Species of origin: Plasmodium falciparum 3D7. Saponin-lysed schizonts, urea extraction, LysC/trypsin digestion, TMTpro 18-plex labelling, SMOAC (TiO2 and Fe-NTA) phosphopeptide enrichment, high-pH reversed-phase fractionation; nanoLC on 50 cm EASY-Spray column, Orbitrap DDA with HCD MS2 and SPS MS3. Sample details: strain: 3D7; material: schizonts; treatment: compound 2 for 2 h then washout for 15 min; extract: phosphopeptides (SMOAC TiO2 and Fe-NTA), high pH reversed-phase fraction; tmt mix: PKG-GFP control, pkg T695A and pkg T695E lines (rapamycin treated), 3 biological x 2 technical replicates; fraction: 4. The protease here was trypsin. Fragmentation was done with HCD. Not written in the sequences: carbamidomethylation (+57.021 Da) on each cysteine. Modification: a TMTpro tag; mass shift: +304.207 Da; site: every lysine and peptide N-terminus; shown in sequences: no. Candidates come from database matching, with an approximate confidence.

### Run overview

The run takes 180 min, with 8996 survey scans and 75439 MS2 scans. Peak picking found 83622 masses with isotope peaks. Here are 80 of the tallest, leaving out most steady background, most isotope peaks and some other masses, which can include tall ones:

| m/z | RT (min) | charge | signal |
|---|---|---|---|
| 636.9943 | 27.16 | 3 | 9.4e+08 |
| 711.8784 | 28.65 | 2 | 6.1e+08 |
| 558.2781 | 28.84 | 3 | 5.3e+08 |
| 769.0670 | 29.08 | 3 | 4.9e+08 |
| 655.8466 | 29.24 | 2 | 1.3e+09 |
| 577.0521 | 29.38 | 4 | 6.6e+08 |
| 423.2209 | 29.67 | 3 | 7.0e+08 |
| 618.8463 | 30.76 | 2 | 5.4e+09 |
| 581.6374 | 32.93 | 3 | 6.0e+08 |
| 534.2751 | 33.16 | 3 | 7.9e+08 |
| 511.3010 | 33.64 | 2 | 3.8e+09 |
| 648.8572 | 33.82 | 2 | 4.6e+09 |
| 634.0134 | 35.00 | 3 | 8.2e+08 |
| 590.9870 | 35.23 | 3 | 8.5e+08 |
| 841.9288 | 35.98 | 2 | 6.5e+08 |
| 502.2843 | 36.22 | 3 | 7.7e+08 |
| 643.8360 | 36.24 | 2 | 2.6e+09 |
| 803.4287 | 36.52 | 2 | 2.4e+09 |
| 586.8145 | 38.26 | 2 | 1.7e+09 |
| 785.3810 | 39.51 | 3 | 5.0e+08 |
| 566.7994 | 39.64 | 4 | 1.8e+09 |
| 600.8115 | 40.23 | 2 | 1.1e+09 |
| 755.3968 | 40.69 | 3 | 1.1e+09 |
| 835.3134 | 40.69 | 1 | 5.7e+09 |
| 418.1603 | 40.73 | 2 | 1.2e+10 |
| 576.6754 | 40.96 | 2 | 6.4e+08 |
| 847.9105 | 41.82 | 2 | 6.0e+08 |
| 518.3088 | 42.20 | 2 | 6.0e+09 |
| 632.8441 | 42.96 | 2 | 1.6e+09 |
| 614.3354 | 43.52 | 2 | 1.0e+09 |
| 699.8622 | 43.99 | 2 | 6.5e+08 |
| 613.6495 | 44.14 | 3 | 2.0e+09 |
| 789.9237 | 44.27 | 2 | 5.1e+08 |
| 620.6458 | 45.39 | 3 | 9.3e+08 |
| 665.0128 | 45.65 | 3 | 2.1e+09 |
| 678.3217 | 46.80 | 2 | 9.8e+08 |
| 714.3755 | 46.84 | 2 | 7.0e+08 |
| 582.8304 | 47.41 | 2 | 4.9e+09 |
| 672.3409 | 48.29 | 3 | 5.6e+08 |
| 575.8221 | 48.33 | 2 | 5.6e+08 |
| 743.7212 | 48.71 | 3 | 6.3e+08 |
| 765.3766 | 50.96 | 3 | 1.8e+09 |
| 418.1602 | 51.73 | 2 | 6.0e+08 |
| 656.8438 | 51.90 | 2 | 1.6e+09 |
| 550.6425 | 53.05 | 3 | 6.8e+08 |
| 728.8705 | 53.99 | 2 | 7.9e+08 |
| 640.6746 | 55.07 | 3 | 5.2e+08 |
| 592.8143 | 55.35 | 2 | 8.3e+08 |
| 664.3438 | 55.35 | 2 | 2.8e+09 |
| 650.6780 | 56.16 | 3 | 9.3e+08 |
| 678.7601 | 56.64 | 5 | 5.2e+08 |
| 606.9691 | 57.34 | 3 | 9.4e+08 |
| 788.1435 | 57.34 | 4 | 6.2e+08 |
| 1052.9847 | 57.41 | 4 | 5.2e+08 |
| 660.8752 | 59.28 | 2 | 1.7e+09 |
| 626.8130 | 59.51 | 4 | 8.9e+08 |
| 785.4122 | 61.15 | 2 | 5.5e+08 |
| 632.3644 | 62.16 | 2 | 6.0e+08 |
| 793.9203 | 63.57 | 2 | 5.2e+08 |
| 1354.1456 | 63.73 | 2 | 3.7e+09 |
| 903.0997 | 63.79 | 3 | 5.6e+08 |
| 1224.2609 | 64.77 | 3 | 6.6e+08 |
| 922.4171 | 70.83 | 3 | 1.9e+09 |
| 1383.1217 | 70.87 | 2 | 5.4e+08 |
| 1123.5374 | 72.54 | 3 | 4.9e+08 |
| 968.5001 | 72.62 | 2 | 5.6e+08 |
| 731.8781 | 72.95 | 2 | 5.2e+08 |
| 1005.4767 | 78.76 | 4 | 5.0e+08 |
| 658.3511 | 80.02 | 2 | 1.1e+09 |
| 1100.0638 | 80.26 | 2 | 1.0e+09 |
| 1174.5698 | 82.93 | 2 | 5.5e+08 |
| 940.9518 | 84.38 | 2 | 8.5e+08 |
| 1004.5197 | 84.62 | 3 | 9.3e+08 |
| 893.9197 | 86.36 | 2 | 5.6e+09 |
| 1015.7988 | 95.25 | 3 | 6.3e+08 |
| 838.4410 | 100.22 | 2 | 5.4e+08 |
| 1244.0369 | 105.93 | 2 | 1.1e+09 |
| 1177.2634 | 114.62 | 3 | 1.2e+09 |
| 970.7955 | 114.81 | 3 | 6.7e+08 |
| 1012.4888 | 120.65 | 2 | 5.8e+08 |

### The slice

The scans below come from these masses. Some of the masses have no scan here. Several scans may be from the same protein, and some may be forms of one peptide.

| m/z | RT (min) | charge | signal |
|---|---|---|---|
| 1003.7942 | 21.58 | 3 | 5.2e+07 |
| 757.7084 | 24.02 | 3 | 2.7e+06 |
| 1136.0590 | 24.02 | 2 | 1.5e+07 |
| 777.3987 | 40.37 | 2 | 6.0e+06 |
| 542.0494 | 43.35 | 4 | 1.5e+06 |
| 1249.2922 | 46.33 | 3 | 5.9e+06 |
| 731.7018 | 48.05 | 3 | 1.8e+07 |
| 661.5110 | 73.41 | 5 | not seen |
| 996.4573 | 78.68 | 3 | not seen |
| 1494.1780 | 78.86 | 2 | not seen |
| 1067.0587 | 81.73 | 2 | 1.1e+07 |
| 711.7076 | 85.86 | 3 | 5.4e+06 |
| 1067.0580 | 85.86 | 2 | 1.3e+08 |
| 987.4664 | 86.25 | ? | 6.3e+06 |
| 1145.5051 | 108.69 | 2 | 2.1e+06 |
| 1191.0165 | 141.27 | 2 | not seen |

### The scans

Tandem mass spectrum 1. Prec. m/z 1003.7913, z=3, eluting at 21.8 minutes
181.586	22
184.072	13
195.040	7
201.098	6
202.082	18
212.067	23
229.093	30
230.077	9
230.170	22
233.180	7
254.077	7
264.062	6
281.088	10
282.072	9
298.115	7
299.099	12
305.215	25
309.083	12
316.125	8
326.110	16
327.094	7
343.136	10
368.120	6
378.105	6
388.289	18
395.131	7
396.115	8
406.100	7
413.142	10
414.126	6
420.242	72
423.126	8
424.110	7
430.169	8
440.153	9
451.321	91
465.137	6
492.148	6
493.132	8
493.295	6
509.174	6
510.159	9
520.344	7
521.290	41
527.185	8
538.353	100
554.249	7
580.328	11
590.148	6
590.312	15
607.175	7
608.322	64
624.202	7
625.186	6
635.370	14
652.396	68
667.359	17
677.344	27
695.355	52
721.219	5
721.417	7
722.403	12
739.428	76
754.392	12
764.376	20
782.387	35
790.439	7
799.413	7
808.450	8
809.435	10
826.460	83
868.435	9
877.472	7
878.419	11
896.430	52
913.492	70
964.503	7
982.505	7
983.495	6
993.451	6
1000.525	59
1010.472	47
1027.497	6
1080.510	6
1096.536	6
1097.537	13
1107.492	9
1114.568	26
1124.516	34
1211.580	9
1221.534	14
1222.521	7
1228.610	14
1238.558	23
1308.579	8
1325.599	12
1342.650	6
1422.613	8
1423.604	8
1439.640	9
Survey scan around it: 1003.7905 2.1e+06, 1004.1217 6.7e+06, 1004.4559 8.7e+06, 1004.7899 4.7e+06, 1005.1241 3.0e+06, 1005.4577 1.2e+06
Fragment assignments: y_1 +K = 451.32 | y_2 +S = 538.35 | y_3 +N = 652.40 | y_4 +S = 739.43 | y_5 +S = 826.46 | y_6 +S = 913.49 | y_7 +S = 1000.53 | y_8 +N = 1114.57 | y_9 +N = 1228.61 | y_10 +N = 1342.65 | b_1 +D = 420.24 | b_2 +T = 521.29 | b_3 +S = 608.32 | b_4 +S = 695.36 | b_5 +S = 782.39 | b_6 +N = 896.43 | b_7 +N = 1010.47 | b_8 +N = 1124.52 | b_9 +N = 1238.56 | b_10 +S = 1325.60 | b_11 +N = 1439.64 | y_2-18 = 520.34 | y_3-17 = 635.37 | y_4-18 = 721.42 | y_4-17 = 722.40 | y_5-18 = 808.45 | y_5-17 = 809.44 | y_7-18 = 982.51 | y_7-17 = 983.50 | y_8-17 = 1097.54 | y_9-17 = 1211.58 | b_3-18 = 590.31 | b_4-18 = 677.34 | b_5-18 = 764.38 | b_6-18 = 878.42 | b_7-17 = 993.45 | b_8-17 = 1107.49 | b_9-17 = 1221.53 | b_11-17 = 1422.61 | a_2 = 493.30 | a_3 = 580.33 | a_4 = 667.36 | a_5 = 754.39 | a_6 = 868.44 | SN-18 internal = 184.07 | NN-28 internal = 201.10 | SN internal = 202.08 | NN internal = 229.09 | SNN-18 internal = 298.12 | SNN internal = 316.13 | NNN internal = 343.14 | SNNN internal = 430.17 | cleaved tag = 305.22
Suggested sequence: DTSSSNNNNSNNNNNNSSSSNSK (0.99)
Protein: Eukaryotic translation initiation factor 5, putative (PF3D7_1206700, Q8I5X8)

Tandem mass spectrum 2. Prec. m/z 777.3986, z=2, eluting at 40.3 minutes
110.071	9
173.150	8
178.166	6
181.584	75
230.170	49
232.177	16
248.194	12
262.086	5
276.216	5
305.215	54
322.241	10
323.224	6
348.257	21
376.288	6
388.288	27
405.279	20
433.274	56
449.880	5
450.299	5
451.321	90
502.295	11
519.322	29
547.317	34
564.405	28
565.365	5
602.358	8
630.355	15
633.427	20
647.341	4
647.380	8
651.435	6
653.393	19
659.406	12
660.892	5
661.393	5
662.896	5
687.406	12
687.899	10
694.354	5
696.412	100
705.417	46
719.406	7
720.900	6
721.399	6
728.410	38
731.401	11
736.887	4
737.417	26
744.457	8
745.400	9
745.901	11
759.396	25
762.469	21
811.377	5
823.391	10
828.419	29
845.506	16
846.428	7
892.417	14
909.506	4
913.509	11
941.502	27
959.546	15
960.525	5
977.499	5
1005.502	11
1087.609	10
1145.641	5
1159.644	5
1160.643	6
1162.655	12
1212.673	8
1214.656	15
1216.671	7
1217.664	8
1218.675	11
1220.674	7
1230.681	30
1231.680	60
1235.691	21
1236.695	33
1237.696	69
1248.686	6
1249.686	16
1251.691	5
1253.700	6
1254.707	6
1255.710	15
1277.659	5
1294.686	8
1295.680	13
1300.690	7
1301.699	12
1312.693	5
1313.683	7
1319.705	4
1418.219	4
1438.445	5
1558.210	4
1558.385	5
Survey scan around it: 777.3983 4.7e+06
Fragment assignments: y_1 +K = 451.32 | y_2 +I = 564.41 | y_3 +S(+79.97) = 731.40 | b_1 +Q = 433.27 | b_2 +N = 547.32 | b_3 +M(+15.99) = 694.35 | b_4 +E = 823.39 | y_3-98 = 633.43 | y_4-98 = 762.47 | y_5-98 = 909.51 | b_3-64 = 630.36 | b_4-64 = 759.40 | b_5-98 = 892.42 | b_6-98 = 1005.50 | a_1 = 405.28 | a_2 = 519.32 | precursor-98(2+) = 728.41 | precursor-64(2+) = 745.40 | cleaved tag = 305.22 | precursor-64(2+)+i = 745.90
Suggested sequence: QNM(+15.99)ES(+79.97)IK (0.99)
Protein: Uncharacterized protein (PF3D7_0924100, Q8I2R6)

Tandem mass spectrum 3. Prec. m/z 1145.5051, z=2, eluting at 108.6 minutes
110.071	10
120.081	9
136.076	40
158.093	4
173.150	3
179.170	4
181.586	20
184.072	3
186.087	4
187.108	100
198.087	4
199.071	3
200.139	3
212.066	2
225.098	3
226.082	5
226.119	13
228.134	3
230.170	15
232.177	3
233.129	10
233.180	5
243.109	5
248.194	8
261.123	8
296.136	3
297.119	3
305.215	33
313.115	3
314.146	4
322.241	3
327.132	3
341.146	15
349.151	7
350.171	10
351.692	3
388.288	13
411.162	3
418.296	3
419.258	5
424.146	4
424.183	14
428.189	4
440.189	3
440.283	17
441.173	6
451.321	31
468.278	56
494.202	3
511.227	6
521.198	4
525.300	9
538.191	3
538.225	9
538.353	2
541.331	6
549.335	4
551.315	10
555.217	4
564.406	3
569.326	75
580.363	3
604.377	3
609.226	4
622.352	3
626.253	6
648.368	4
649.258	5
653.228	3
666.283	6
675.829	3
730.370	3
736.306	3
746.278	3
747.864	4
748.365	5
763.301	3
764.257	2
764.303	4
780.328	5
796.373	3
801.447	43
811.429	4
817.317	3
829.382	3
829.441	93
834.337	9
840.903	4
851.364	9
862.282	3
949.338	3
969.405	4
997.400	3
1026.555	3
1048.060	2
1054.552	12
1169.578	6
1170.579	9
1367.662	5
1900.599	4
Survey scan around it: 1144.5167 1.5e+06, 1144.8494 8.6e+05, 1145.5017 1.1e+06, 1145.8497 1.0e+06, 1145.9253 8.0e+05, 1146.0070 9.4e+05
Fragment assignments: y_2 +PA = 187.11 | y_3 +Y = 350.17 | b_1 +Y = 468.28 | b_2 +T = 569.33 | b_4 +PY = 829.44 | b_6 +PQ = 1054.55 | b_7 +D = 1169.58 | b_2-18 = 551.32 | b_3-18 = 648.37 | b_4-18 = 811.43 | a_1 = 440.28 | a_2 = 541.33 | a_4 = 801.45 | a_6 = 1026.56 | NA-28 internal = 158.09 | NA internal = 186.09 | PQ internal = 226.12 | PY-28 internal = 233.13 | NQ internal = 243.11 | PY internal = 261.12 | QNA internal = 314.15 | YY internal = 327.13 | PQD internal = 341.15 | NAY internal = 349.15 | NQNA internal = 428.19 | PQDT(+79.97)NQ internal = 764.26 | immonium Y = 136.08 | cleaved tag = 305.22 | b_7+i = 1170.58
Suggested sequence: YTPYPQDT(+79.97)NQNAYYPA (0.90)
Protein: Glideosome associated protein with multiple membrane spans 3 (PF3D7_1406800, Q8IM26)

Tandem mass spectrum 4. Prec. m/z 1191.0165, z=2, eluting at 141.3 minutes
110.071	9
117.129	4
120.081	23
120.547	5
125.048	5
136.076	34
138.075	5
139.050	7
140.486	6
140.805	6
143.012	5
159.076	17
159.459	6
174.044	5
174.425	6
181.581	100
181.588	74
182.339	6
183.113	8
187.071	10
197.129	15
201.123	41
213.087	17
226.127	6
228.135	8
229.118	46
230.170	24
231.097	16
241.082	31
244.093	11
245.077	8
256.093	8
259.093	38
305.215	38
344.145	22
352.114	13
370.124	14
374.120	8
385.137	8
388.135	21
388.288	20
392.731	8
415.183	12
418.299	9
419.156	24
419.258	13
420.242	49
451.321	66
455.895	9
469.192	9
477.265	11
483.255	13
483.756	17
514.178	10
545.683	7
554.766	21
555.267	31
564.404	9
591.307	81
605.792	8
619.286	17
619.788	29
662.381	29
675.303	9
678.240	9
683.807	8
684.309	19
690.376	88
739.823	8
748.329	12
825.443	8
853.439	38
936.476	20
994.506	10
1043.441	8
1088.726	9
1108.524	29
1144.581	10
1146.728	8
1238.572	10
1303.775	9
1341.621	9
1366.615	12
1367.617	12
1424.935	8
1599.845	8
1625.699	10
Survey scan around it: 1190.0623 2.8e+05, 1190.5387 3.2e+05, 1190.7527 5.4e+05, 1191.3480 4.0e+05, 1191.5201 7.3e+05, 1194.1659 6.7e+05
Fragment assignments: b_1 +D = 420.24 | b_2 +G = 477.27 | b_3 +N = 591.31 | b_4 +V = 690.38 | b_5 +Y = 853.44 | b_6-98 = 936.48 | b_8-98 = 1108.52 | b_10-98 = 1366.62 | a_4 = 662.38 | a_5 = 825.44 | DID internal = 344.15 | EEE-18 internal = 370.12 | DEE internal = 374.12 | EEE internal = 388.14 | DIDA internal = 415.18 | immonium Y = 136.08 | cleaved tag = 305.22 | b_10-98+i = 1367.62
Suggested sequence: DGNVYT(+79.97)GDEEEEIDIDAI (0.90)
Protein: Eukaryotic translation initiation factor 5, putative (PF3D7_1206700, Q8I5X8)

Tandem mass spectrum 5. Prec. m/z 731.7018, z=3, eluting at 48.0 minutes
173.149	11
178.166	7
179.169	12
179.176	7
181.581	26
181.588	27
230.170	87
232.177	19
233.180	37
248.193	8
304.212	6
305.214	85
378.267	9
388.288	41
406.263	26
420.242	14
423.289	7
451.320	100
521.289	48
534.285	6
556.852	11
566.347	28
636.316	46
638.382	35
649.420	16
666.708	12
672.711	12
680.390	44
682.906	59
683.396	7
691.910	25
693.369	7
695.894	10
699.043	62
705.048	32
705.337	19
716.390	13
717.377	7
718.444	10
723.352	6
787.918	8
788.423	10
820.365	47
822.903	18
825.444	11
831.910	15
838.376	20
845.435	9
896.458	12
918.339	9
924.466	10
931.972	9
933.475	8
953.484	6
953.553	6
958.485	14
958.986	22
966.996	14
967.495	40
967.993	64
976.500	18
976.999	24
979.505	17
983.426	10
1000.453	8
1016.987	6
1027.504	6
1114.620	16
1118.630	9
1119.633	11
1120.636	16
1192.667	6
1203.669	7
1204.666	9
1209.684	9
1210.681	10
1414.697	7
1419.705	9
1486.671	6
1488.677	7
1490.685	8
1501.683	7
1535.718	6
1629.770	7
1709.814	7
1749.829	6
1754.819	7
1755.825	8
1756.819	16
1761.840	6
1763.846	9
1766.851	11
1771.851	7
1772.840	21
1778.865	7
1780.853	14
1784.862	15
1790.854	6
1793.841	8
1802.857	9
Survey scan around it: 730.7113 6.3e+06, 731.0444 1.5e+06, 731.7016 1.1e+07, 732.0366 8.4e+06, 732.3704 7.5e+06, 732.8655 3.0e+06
Fragment assignments: y_1 +K = 451.32 | y_2 +D = 566.35 | y_3 +N = 680.39 | y_4(2+) +K = 556.85 | y_5(2+) +Y = 638.38 | y_6(2+) +D = 695.89 | b_1 +T = 406.26 | b_2 +D = 521.29 | b_3 +D = 636.32 | b_5 +S(+79.97)D = 918.34 | y_8-98(2+) = 787.92 | y_9-98(2+) = 845.44 | b_4-98 = 705.34 | b_5-98 = 820.37 | b_6-98 = 983.43 | b_9-98(2+) = 822.90 | a_1 = 378.27 | precursor-98(3+) = 699.04 | DYKN internal = 825.44 | cleaved tag = 305.21 | y_8-98(2+)+i = 788.42
Suggested sequence: TDDS(+79.97)DYKNDK (0.99)
Protein: Uncharacterized protein (PF3D7_0924100, Q8I2R6)

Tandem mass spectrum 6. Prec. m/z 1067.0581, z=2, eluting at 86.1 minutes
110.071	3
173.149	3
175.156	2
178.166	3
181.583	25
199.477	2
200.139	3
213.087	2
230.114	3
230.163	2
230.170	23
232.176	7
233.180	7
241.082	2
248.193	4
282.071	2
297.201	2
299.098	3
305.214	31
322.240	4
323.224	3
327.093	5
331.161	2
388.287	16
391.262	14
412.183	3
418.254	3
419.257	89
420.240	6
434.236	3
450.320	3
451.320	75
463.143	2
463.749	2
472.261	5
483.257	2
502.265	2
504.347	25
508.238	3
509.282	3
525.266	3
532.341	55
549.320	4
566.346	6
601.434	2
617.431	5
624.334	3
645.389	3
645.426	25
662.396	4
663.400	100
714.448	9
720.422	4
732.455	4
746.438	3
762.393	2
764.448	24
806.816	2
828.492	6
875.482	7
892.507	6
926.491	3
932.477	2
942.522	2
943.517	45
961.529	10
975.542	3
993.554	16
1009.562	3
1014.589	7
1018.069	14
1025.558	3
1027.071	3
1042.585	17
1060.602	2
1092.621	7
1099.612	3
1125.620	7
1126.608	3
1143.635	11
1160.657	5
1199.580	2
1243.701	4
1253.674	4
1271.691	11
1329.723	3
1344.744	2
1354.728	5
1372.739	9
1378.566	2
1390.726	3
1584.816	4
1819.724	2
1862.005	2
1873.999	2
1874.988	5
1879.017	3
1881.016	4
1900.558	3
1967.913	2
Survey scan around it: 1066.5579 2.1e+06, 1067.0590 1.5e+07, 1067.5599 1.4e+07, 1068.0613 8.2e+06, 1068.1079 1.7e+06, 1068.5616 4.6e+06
Fragment assignments: y_1 +K = 451.32 | y_2 +D = 566.35 | y_3 +P = 663.40 | y_4 +T = 764.45 | y_5 +Q = 892.51 | y_6 +T = 993.55 | y_7 +V = 1092.62 | b_1 +N = 419.26 | b_2 +I = 532.34 | b_3 +L = 645.43 | y_2-17 = 549.32 | y_3-18 = 645.39 | y_4-18 = 746.44 | y_5-17 = 875.48 | y_6-18 = 975.54 | y_10-98 = 1390.73 | b_4-98 = 714.45 | b_5-98 = 828.49 | b_6-98 = 943.52 | b_7-98 = 1042.59 | b_8-98 = 1143.64 | b_9-98 = 1271.69 | b_10-98 = 1372.74 | b_12-98 = 1584.82 | a_1 = 391.26 | a_2 = 504.35 | a_3 = 617.43 | precursor-98(2+) = 1018.07 | PD internal = 213.09 | TQ internal = 230.11 | TQT internal = 331.16 | cleaved tag = 305.21
Suggested sequence: NILS(+79.97)NDVTQTPDK (0.99)
Protein: Replication protein A1, small (PF3D7_0904800, Q8I3A1)

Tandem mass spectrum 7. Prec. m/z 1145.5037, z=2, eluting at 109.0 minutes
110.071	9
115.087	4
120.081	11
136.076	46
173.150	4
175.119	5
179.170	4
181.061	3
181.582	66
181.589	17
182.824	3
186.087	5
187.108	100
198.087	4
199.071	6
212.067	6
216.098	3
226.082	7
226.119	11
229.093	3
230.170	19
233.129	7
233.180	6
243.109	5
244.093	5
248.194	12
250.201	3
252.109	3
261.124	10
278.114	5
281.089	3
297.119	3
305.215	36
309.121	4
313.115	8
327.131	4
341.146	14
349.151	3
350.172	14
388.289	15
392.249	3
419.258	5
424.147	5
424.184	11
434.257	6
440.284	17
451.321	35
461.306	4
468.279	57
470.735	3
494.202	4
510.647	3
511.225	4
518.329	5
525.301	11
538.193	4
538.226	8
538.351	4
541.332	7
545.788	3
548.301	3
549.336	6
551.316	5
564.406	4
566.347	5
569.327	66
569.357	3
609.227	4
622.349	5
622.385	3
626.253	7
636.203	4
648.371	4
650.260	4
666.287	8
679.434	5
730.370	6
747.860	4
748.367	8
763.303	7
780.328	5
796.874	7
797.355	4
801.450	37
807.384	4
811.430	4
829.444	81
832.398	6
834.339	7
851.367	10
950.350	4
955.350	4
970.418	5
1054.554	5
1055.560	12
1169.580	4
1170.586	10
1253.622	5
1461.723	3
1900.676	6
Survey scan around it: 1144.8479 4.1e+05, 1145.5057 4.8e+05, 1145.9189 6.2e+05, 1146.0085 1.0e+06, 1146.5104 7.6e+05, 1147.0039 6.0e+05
The same precursor as scan 3 and at about the same time. Recurring here: scan 3's b_1, b_2, b_4, b_6, b_7, y_2 and y_3.
Fragment assignments: y_2 +PA = 187.11 | y_3 +Y = 350.17 | b_1 +Y = 468.28 | b_2 +T = 569.33 | b_4 +PY = 829.44 | b_6 +PQ = 1054.55 | b_7 +D = 1169.58 | b_2-18 = 551.32 | b_3-18 = 648.37 | b_4-18 = 811.43 | a_1 = 440.28 | a_2 = 541.33 | a_4 = 801.45 | PQD internal = 341.15 | NAY internal = 349.15 | YYP internal = 424.18 | PQDT(+79.97)N internal = 636.20 | immonium Y = 136.08 | cleaved tag = 305.22
Suggested sequence: YTPYPQDT(+79.97)NQNAYYPA (0.90)
Protein: Glideosome associated protein with multiple membrane spans 3 (PF3D7_1406800, Q8IM26)

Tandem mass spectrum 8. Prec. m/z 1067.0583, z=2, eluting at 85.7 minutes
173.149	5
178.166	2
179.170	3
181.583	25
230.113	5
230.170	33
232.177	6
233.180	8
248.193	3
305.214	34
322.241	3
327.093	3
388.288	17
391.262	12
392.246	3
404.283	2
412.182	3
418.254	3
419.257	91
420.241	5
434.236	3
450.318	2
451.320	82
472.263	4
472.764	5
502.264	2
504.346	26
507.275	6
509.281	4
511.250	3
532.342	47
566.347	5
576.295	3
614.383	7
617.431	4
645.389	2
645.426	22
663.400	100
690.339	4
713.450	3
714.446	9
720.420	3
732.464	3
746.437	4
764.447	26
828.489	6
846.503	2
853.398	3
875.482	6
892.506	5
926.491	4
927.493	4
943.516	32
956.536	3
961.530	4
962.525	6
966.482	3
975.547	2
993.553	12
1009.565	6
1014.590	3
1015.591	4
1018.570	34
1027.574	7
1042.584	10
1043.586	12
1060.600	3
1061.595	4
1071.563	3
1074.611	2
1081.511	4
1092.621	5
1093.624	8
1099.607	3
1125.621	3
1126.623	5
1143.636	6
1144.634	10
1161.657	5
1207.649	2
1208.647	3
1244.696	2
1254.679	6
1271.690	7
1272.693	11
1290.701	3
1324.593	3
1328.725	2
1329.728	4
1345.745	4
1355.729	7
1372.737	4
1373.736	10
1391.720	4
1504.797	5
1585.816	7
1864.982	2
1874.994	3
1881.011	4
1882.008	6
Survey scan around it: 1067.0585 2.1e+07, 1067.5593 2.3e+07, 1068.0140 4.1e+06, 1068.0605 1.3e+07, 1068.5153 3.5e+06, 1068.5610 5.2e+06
Same precursor as scan 6 and at about the same time. Shared peaks include scan 6's b_3, y_1, y_2, y_3, y_4, y_5, y_6 and y_7.
Fragment assignments: y_1 +K = 451.32 | y_2 +D = 566.35 | y_3 +P = 663.40 | y_4 +T = 764.45 | y_5 +Q = 892.51 | y_6 +T = 993.55 | y_7 +V = 1092.62 | y_8 +D = 1207.65 | b_1 +N = 419.26 | b_2 +I = 532.34 | b_3 +L = 645.43 | y_3-18 = 645.39 | y_4-18 = 746.44 | y_5-17 = 875.48 | y_6-18 = 975.55 | y_7-18 = 1074.61 | b_4-98 = 714.45 | b_5-98 = 828.49 | b_6-98 = 943.52 | b_7-98 = 1042.58 | b_8-98 = 1143.64 | b_9-98 = 1271.69 | b_10-98 = 1372.74 | a_1 = 391.26 | a_2 = 504.35 | a_3 = 617.43 | TQ internal = 230.11 | cleaved tag = 305.21 | b_7-98+i = 1043.59 | y_8+i = 1208.65 | b_9-98+i = 1272.69
Suggested sequence: NILS(+79.97)NDVTQTPDK (0.99)
Protein: Replication protein A1, small (PF3D7_0904800, Q8I3A1)

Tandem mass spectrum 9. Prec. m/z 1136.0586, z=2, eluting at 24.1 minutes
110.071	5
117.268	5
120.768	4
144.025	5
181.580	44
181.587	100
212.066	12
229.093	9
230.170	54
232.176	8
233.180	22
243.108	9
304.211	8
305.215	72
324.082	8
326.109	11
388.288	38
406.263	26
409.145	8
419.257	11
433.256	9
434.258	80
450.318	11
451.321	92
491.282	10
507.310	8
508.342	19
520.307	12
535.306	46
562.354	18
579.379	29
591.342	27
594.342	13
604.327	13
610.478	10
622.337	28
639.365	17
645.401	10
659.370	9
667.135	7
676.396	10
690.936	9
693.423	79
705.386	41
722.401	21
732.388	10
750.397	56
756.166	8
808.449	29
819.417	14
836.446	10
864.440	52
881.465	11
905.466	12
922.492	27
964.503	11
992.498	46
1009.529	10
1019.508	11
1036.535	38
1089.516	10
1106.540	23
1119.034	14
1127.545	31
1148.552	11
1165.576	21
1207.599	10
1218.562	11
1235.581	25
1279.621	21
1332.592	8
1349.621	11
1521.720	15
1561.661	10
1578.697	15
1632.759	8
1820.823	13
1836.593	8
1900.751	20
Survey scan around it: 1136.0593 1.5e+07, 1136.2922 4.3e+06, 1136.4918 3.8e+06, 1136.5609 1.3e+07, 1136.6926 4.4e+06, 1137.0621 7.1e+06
Fragment assignments: y_1 +K = 451.32 | y_2 +Q = 579.38 | y_3 +N = 693.42 | y_4 +D = 808.45 | y_5 +N = 922.49 | y_6 +N = 1036.54 | y_7 +E = 1165.58 | y_8 +N = 1279.62 | y_10 +NQ = 1521.72 | b_1 +E = 434.26 | b_2 +T = 535.31 | b_3 +S = 622.34 | b_4 +Q = 750.40 | b_5 +N = 864.44 | b_6 +Q = 992.50 | b_7 +N = 1106.54 | b_8 +E = 1235.58 | b_9 +N = 1349.62 | b_11 +ND = 1578.70 | y_2-17 = 562.35 | y_3-17 = 676.40 | y_5-17 = 905.47 | y_6-17 = 1019.51 | y_7-17 = 1148.55 | y_11-17 = 1632.76 | b_3-18 = 604.33 | b_4-18 = 732.39 | b_7-17 = 1089.52 | b_8-17 = 1218.56 | b_9-17 = 1332.59 | b_11-17 = 1561.66 | a_1 = 406.26 | a_2 = 507.31 | a_3 = 594.34 | a_4 = 722.40 | a_5 = 836.45 | a_6 = 964.50 | precursor-17(2+) = 1127.55 | NN internal = 229.09 | QN internal = 243.11 | cleaved tag = 305.22
Suggested sequence: ETSQNQNENNDNQK (0.99)
Protein: Merozoite surface protein 9 (MSP9, Q8I5D2)

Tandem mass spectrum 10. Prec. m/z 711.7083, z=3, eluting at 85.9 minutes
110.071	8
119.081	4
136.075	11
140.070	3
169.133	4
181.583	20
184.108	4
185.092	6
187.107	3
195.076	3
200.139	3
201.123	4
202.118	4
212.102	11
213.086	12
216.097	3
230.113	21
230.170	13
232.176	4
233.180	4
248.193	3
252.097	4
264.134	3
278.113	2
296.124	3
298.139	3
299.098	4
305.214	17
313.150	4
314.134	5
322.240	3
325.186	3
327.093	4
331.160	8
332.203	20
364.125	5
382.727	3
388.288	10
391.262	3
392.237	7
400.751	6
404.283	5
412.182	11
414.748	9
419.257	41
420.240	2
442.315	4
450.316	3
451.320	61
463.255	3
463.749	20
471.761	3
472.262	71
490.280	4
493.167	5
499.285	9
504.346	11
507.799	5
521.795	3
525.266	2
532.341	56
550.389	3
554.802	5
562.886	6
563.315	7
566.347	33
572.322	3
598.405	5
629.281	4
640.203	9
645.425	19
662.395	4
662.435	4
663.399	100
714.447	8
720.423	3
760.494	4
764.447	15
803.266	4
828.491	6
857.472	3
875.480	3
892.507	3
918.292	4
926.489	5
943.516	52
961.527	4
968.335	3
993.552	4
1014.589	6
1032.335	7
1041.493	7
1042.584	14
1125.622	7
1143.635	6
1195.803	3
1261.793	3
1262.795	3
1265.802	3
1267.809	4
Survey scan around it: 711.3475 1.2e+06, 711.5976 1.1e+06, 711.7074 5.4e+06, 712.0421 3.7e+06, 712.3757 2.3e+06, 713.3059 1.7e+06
The same neutral mass as scan 8, at another charge and at about the same time. Shared peaks include scan 8's b_2, b_3, y_1, y_2, y_3, y_4, y_5 and y_6.
Fragment assignments: y_1 +K = 451.32 | y_2 +D = 566.35 | y_3 +P = 663.40 | y_3(2+) = 332.20 | y_4 +T = 764.45 | y_4(2+) = 382.73 | y_5 +Q = 892.51 | y_6 +T = 993.55 | b_1 +N = 419.26 | b_2 +I = 532.34 | b_3 +L = 645.43 | b_6 +S(+79.97)ND = 1041.49 | y_5-17 = 875.48 | b_4-98 = 714.45 | b_5-98 = 828.49 | b_6-98 = 943.52 | b_7-98 = 1042.58 | b_8-98 = 1143.64 | a_1 = 391.26 | a_2 = 504.35 | PD-28 internal = 185.09 | VT internal = 201.12 | TQ-28 internal = 202.12 | TQ-18 internal = 212.10 | PD internal = 213.09 | TQ internal = 230.11 | TPD-18 internal = 296.12 | TQT-18 internal = 313.15 | TPD internal = 314.13 | TQT internal = 331.16 | cleaved tag = 305.21
Suggested sequence: NILS(+79.97)NDVTQTPDK (0.99)
Protein: Replication protein A1, small (PF3D7_0904800, Q8I3A1)

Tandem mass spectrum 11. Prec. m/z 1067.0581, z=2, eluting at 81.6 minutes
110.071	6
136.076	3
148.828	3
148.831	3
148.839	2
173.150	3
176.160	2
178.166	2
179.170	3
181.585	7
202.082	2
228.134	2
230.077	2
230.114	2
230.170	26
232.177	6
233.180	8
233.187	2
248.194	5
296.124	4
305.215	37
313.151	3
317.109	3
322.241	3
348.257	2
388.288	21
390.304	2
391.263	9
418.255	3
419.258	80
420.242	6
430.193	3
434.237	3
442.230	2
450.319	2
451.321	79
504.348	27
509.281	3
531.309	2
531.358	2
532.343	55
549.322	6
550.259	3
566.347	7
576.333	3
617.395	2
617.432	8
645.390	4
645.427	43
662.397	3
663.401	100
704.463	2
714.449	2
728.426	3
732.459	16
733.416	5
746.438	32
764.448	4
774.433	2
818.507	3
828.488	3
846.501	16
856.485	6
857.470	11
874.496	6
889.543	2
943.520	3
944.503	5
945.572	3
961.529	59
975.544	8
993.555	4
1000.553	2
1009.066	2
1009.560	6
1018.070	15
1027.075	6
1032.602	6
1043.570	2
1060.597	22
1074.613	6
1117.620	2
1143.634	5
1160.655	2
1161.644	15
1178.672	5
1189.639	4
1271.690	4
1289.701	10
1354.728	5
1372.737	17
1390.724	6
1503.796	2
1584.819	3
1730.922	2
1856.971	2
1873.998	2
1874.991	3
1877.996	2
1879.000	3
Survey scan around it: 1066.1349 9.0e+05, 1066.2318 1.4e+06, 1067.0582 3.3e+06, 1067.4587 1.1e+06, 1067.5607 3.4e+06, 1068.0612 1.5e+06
Same precursor as scan 6, but 5 min earlier. A modification may sit on another residue here, which would move the fragments between the two sites. Recurring here: that scan's b_1, b_2, b_3, y_1, y_2 and y_3.
Fragment assignments: y_1 +K = 451.32 | y_2 +D = 566.35 | y_3 +P = 663.40 | b_1 +N = 419.26 | b_2 +I = 532.34 | b_3 +L = 645.43 | b_4 +S = 732.46 | b_5 +N = 846.50 | b_6 +D = 961.53 | b_7 +V = 1060.60 | b_8 +T = 1161.64 | b_9 +Q = 1289.70 | y_2-17 = 549.32 | y_3-18 = 645.39 | y_4-98 = 746.44 | y_5-98 = 874.50 | y_6-98 = 975.54 | y_7-98 = 1074.61 | y_8-98 = 1189.64 | y_10-98 = 1390.72 | y_11-98 = 1503.80 | b_4-18 = 714.45 | b_5-18 = 828.49 | b_6-18 = 943.52 | b_6-17 = 944.50 | b_7-17 = 1043.57 | b_8-18 = 1143.63 | b_9-18 = 1271.69 | b_10-98 = 1372.74 | b_12-98 = 1584.82 | a_1 = 391.26 | a_2 = 504.35 | a_3 = 617.43 | a_4 = 704.46 | a_5 = 818.51 | a_7 = 1032.60 | precursor-98(2+) = 1018.07 | SN internal = 202.08 | ND internal = 230.08 | TQ internal = 230.11 | SND internal = 317.11 | LSND internal = 430.19 | cleaved tag = 305.22
Suggested sequence: NILSNDVTQT(+79.97)PDK (0.99)
Protein: Replication protein A1, small (PF3D7_0904800, Q8I3A1)

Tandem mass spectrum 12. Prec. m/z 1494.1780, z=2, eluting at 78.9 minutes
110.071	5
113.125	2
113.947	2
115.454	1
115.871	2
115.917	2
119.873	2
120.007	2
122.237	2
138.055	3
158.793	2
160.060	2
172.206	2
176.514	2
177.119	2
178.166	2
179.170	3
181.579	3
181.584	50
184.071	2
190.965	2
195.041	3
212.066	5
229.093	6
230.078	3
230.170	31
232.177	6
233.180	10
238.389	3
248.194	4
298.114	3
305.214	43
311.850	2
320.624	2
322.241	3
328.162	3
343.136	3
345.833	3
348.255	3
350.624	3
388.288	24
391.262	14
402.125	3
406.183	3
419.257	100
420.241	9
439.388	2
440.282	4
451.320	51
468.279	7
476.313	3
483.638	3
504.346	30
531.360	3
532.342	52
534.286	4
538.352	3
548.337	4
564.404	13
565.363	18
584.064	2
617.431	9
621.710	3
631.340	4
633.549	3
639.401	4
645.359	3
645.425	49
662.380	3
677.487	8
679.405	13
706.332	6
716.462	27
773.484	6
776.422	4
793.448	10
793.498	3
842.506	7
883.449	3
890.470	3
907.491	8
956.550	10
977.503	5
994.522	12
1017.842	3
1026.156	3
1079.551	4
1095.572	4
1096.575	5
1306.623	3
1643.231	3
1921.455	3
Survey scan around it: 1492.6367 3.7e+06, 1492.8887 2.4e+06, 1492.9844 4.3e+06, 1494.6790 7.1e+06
Fragment assignments: y_1 +K = 451.32 | y_2 +N = 565.36 | y_3 +N = 679.41 | y_4 +N = 793.45 | y_5 +N = 907.49 | y_6 +S = 994.52 | y_7 +T = 1095.57 | b_1 +N = 419.26 | b_2 +I = 532.34 | b_3 +L = 645.43 | b_4 +A = 716.46 | b_5 +G = 773.48 | y_2-17 = 548.34 | y_3-17 = 662.38 | y_4-17 = 776.42 | y_5-17 = 890.47 | y_6-17 = 977.50 | y_9-17 = 1306.62 | b_6-98 = 842.51 | b_7-98 = 956.55 | a_1 = 391.26 | a_2 = 504.35 | a_3 = 617.43 | NN internal = 229.09 | NNN internal = 343.14 | cleaved tag = 305.21 | y_7+i = 1096.58
Suggested sequence: NILAGS(+79.97)NTS(+79.97)NNNNNTSNNNNK (0.60) / NILAGS(+79.97)NT(+79.97)SNNNNNTSNNNNK (0.25) / NILAGSNT(+79.97)S(+79.97)NNNNNTSNNNNK (0.10)
The site of the modification is ambiguous.
Protein: AP-2 complex subunit mu, putative (PF3D7_1218300, Q8I5M5)

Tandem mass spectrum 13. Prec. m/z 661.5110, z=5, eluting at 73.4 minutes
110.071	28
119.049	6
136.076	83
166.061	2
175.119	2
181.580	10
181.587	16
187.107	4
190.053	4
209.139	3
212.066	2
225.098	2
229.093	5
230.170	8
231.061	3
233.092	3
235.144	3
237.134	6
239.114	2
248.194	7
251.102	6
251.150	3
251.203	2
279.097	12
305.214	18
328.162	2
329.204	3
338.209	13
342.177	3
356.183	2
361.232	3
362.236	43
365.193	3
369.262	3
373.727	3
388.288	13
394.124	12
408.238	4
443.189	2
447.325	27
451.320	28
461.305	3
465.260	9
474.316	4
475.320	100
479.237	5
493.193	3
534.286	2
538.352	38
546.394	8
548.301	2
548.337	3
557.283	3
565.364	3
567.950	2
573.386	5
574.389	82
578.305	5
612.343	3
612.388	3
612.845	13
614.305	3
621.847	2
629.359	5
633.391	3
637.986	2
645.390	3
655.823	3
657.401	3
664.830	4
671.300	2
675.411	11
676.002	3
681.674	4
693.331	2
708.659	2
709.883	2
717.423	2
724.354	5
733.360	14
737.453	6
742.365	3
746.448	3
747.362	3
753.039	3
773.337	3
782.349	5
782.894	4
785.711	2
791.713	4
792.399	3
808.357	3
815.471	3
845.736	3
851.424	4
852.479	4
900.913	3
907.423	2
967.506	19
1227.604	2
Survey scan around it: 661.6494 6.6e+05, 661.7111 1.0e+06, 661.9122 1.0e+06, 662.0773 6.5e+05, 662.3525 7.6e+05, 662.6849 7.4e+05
Fragment assignments: none made
Suggested sequence: not identified

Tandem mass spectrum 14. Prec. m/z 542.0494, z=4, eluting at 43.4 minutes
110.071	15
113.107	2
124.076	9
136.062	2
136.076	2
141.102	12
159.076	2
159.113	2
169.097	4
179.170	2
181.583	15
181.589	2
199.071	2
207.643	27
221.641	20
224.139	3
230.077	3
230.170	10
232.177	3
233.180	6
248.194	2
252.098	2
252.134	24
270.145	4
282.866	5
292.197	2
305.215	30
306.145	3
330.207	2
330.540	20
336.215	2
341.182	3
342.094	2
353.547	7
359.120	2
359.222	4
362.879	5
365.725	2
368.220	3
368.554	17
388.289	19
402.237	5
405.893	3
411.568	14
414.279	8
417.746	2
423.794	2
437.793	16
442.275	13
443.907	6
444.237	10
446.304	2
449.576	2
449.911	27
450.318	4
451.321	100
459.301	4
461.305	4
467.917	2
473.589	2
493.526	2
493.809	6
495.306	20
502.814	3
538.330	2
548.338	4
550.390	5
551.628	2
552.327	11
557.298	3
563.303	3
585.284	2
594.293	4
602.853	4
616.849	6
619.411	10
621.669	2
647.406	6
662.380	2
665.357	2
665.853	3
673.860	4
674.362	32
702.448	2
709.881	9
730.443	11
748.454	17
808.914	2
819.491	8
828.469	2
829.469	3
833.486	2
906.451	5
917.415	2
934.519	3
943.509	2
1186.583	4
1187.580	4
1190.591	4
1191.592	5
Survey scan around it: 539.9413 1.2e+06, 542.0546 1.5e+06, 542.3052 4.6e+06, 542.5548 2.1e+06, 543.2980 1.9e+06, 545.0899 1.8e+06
Fragment assignments: none made
Suggested sequence: no peptide assigned

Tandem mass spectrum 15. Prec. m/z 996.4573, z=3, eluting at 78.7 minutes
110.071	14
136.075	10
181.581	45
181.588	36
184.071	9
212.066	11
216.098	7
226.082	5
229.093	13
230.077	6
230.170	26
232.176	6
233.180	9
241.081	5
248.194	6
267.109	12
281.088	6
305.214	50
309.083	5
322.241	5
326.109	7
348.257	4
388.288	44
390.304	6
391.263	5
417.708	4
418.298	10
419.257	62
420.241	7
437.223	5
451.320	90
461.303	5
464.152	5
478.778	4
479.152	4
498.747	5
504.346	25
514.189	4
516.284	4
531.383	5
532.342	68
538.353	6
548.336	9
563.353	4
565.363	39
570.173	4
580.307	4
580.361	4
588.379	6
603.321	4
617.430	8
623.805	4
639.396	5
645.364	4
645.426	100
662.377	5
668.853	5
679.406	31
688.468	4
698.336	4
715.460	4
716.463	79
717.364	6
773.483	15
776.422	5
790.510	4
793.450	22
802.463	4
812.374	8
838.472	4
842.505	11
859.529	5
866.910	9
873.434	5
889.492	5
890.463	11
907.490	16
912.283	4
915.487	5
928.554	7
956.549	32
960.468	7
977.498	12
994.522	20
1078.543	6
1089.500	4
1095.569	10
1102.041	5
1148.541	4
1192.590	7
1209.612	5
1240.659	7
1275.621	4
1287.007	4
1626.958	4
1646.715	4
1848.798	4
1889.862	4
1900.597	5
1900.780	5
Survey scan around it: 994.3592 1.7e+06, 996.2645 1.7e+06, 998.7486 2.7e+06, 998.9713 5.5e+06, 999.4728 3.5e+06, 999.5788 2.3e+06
Fragment assignments: y_1 +K = 451.32 | y_2 +N = 565.36 | y_3 +N = 679.41 | y_4 +N = 793.45 | y_5 +N = 907.49 | y_6 +S = 994.52 | y_7 +T = 1095.57 | y_8 +N = 1209.61 | b_1 +N = 419.26 | b_2 +I = 532.34 | b_3 +L = 645.43 | b_4 +A = 716.46 | b_5 +G = 773.48 | y_2-17 = 548.34 | y_3-17 = 662.38 | y_4-17 = 776.42 | y_5-17 = 890.46 | y_6-17 = 977.50 | y_7-17 = 1078.54 | y_8-17 = 1192.59 | b_6-98 = 842.51 | b_7-98 = 956.55 | a_1 = 391.26 | a_2 = 504.35 | a_3 = 617.43 | a_4 = 688.47 | NT internal = 216.10 | NN internal = 229.09 | cleaved tag = 305.21
Suggested sequence: NILAGS(+79.97)NTS(+79.97)NNNNNTSNNNNK (0.60) / NILAGS(+79.97)NT(+79.97)SNNNNNTSNNNNK (0.40)
The site of the modification is ambiguous.
Protein: AP-2 complex subunit mu, putative (PF3D7_1218300, Q8I5M5)

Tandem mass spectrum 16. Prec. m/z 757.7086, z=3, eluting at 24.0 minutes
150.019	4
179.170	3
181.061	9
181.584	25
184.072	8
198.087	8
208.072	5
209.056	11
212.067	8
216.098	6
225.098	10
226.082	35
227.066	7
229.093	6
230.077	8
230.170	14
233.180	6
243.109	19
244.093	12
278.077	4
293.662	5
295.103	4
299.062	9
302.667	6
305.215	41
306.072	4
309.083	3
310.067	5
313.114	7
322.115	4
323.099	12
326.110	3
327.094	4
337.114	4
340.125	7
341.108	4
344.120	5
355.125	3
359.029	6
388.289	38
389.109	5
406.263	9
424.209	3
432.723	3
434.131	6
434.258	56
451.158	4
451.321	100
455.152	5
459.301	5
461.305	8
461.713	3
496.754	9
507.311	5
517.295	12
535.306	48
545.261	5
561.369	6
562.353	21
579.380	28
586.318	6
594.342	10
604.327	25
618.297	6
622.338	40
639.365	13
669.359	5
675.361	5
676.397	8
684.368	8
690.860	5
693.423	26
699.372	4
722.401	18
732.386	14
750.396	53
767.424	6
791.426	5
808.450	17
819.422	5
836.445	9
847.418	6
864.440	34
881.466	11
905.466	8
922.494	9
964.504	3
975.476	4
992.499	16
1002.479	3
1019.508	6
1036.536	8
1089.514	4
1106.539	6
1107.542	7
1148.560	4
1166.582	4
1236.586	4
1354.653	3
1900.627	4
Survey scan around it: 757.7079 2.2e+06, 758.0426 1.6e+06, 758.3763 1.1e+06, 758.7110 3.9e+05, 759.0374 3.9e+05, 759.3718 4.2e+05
The same neutral mass as scan 9, in a different charge state and at about the same time. The peaks in common include that scan's b_6, b_7, y_1, y_2, y_3, y_4, y_5 and y_6.
Fragment assignments: y_1 +K = 451.32 | y_2 +Q = 579.38 | y_3 +N = 693.42 | y_4 +D = 808.45 | y_5 +N = 922.49 | y_6 +N = 1036.54 | b_1 +E = 434.26 | b_2 +T = 535.31 | b_3 +S = 622.34 | b_4 +Q = 750.40 | b_5 +N = 864.44 | b_6 +Q = 992.50 | b_7 +N = 1106.54 | y_2-18 = 561.37 | y_2-17 = 562.35 | y_3-17 = 676.40 | y_4-17 = 791.43 | y_5-17 = 905.47 | y_6-17 = 1019.51 | y_7-17 = 1148.56 | b_2-18 = 517.30 | b_3-18 = 604.33 | b_4-18 = 732.39 | b_5-17 = 847.42 | b_6-17 = 975.48 | b_7-17 = 1089.51 | a_1 = 406.26 | a_2 = 507.31 | a_3 = 594.34 | a_4 = 722.40 | a_5 = 836.45 | a_6 = 964.50 | SQ-18 internal = 198.09 | SQ internal = 216.10 | NE-18 internal = 226.08 | NN internal = 229.09 | ND internal = 230.08 | QN internal = 243.11 | NE internal = 244.09 | NND internal = 344.12 | cleaved tag = 305.22 | b_7+i = 1107.54
Suggested sequence: ETSQNQNENNDNQK (0.99)
Protein: Merozoite surface protein 9 (MSP9, Q8I5D2)

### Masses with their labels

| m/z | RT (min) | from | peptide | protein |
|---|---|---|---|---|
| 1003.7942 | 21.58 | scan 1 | DTSSSNNNNSNNNNNNSSSSNSK | Eukaryotic translation initiation factor 5, putative (Q8I5X8) |
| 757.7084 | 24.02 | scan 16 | ETSQNQNENNDNQK | MSP9 |
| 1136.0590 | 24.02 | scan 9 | ETSQNQNENNDNQK | MSP9 |
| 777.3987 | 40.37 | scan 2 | QNM(+15.99)ES(+79.97)IK | Uncharacterized protein (Q8I2R6) |
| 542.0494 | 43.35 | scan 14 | no label | - |
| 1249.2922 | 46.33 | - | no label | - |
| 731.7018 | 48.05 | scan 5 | TDDS(+79.97)DYKNDK | Uncharacterized protein (Q8I2R6) |
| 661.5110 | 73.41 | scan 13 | no label | - |
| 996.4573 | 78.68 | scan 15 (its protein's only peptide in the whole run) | NILAGS(+79.97)NTS(+79.97)NNNNNTSNNNNK (site uncertain) | AP-2 complex subunit mu, putative (Q8I5M5) (rests on one peptide) |
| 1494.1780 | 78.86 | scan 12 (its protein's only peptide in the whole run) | NILAGS(+79.97)NTS(+79.97)NNNNNTSNNNNK (site uncertain) | AP-2 complex subunit mu, putative (Q8I5M5) (rests on one peptide) |
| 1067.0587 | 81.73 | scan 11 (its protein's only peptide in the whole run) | NILSNDVTQT(+79.97)PDK | Replication protein A1, small (Q8I3A1) (rests on one peptide) |
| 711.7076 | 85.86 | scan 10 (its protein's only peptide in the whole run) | NILS(+79.97)NDVTQTPDK | Replication protein A1, small (Q8I3A1) (rests on one peptide) |
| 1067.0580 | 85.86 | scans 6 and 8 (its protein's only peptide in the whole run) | NILS(+79.97)NDVTQTPDK | Replication protein A1, small (Q8I3A1) (rests on one peptide) |
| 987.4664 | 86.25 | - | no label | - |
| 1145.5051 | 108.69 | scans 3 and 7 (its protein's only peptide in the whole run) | YTPYPQDT(+79.97)NQNAYYPA | Glideosome associated protein with multiple membrane spans 3 (Q8IM26) (rests on one peptide) |
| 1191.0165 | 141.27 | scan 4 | DGNVYT(+79.97)GDEEEEIDIDAI | Eukaryotic translation initiation factor 5, putative (Q8I5X8) |

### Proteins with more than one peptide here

- Scans 1 and 4: 2 peptides of Eukaryotic translation initiation factor 5, putative (PF3D7_1206700, Q8I5X8). These scans cover residues 219-241 and 548-565 of its 565 residues.
- Scans 2 and 5: 2 peptides of Uncharacterized protein (PF3D7_0924100, Q8I2R6). These scans cover residues 321-327 and 343-352 of its 698 residues.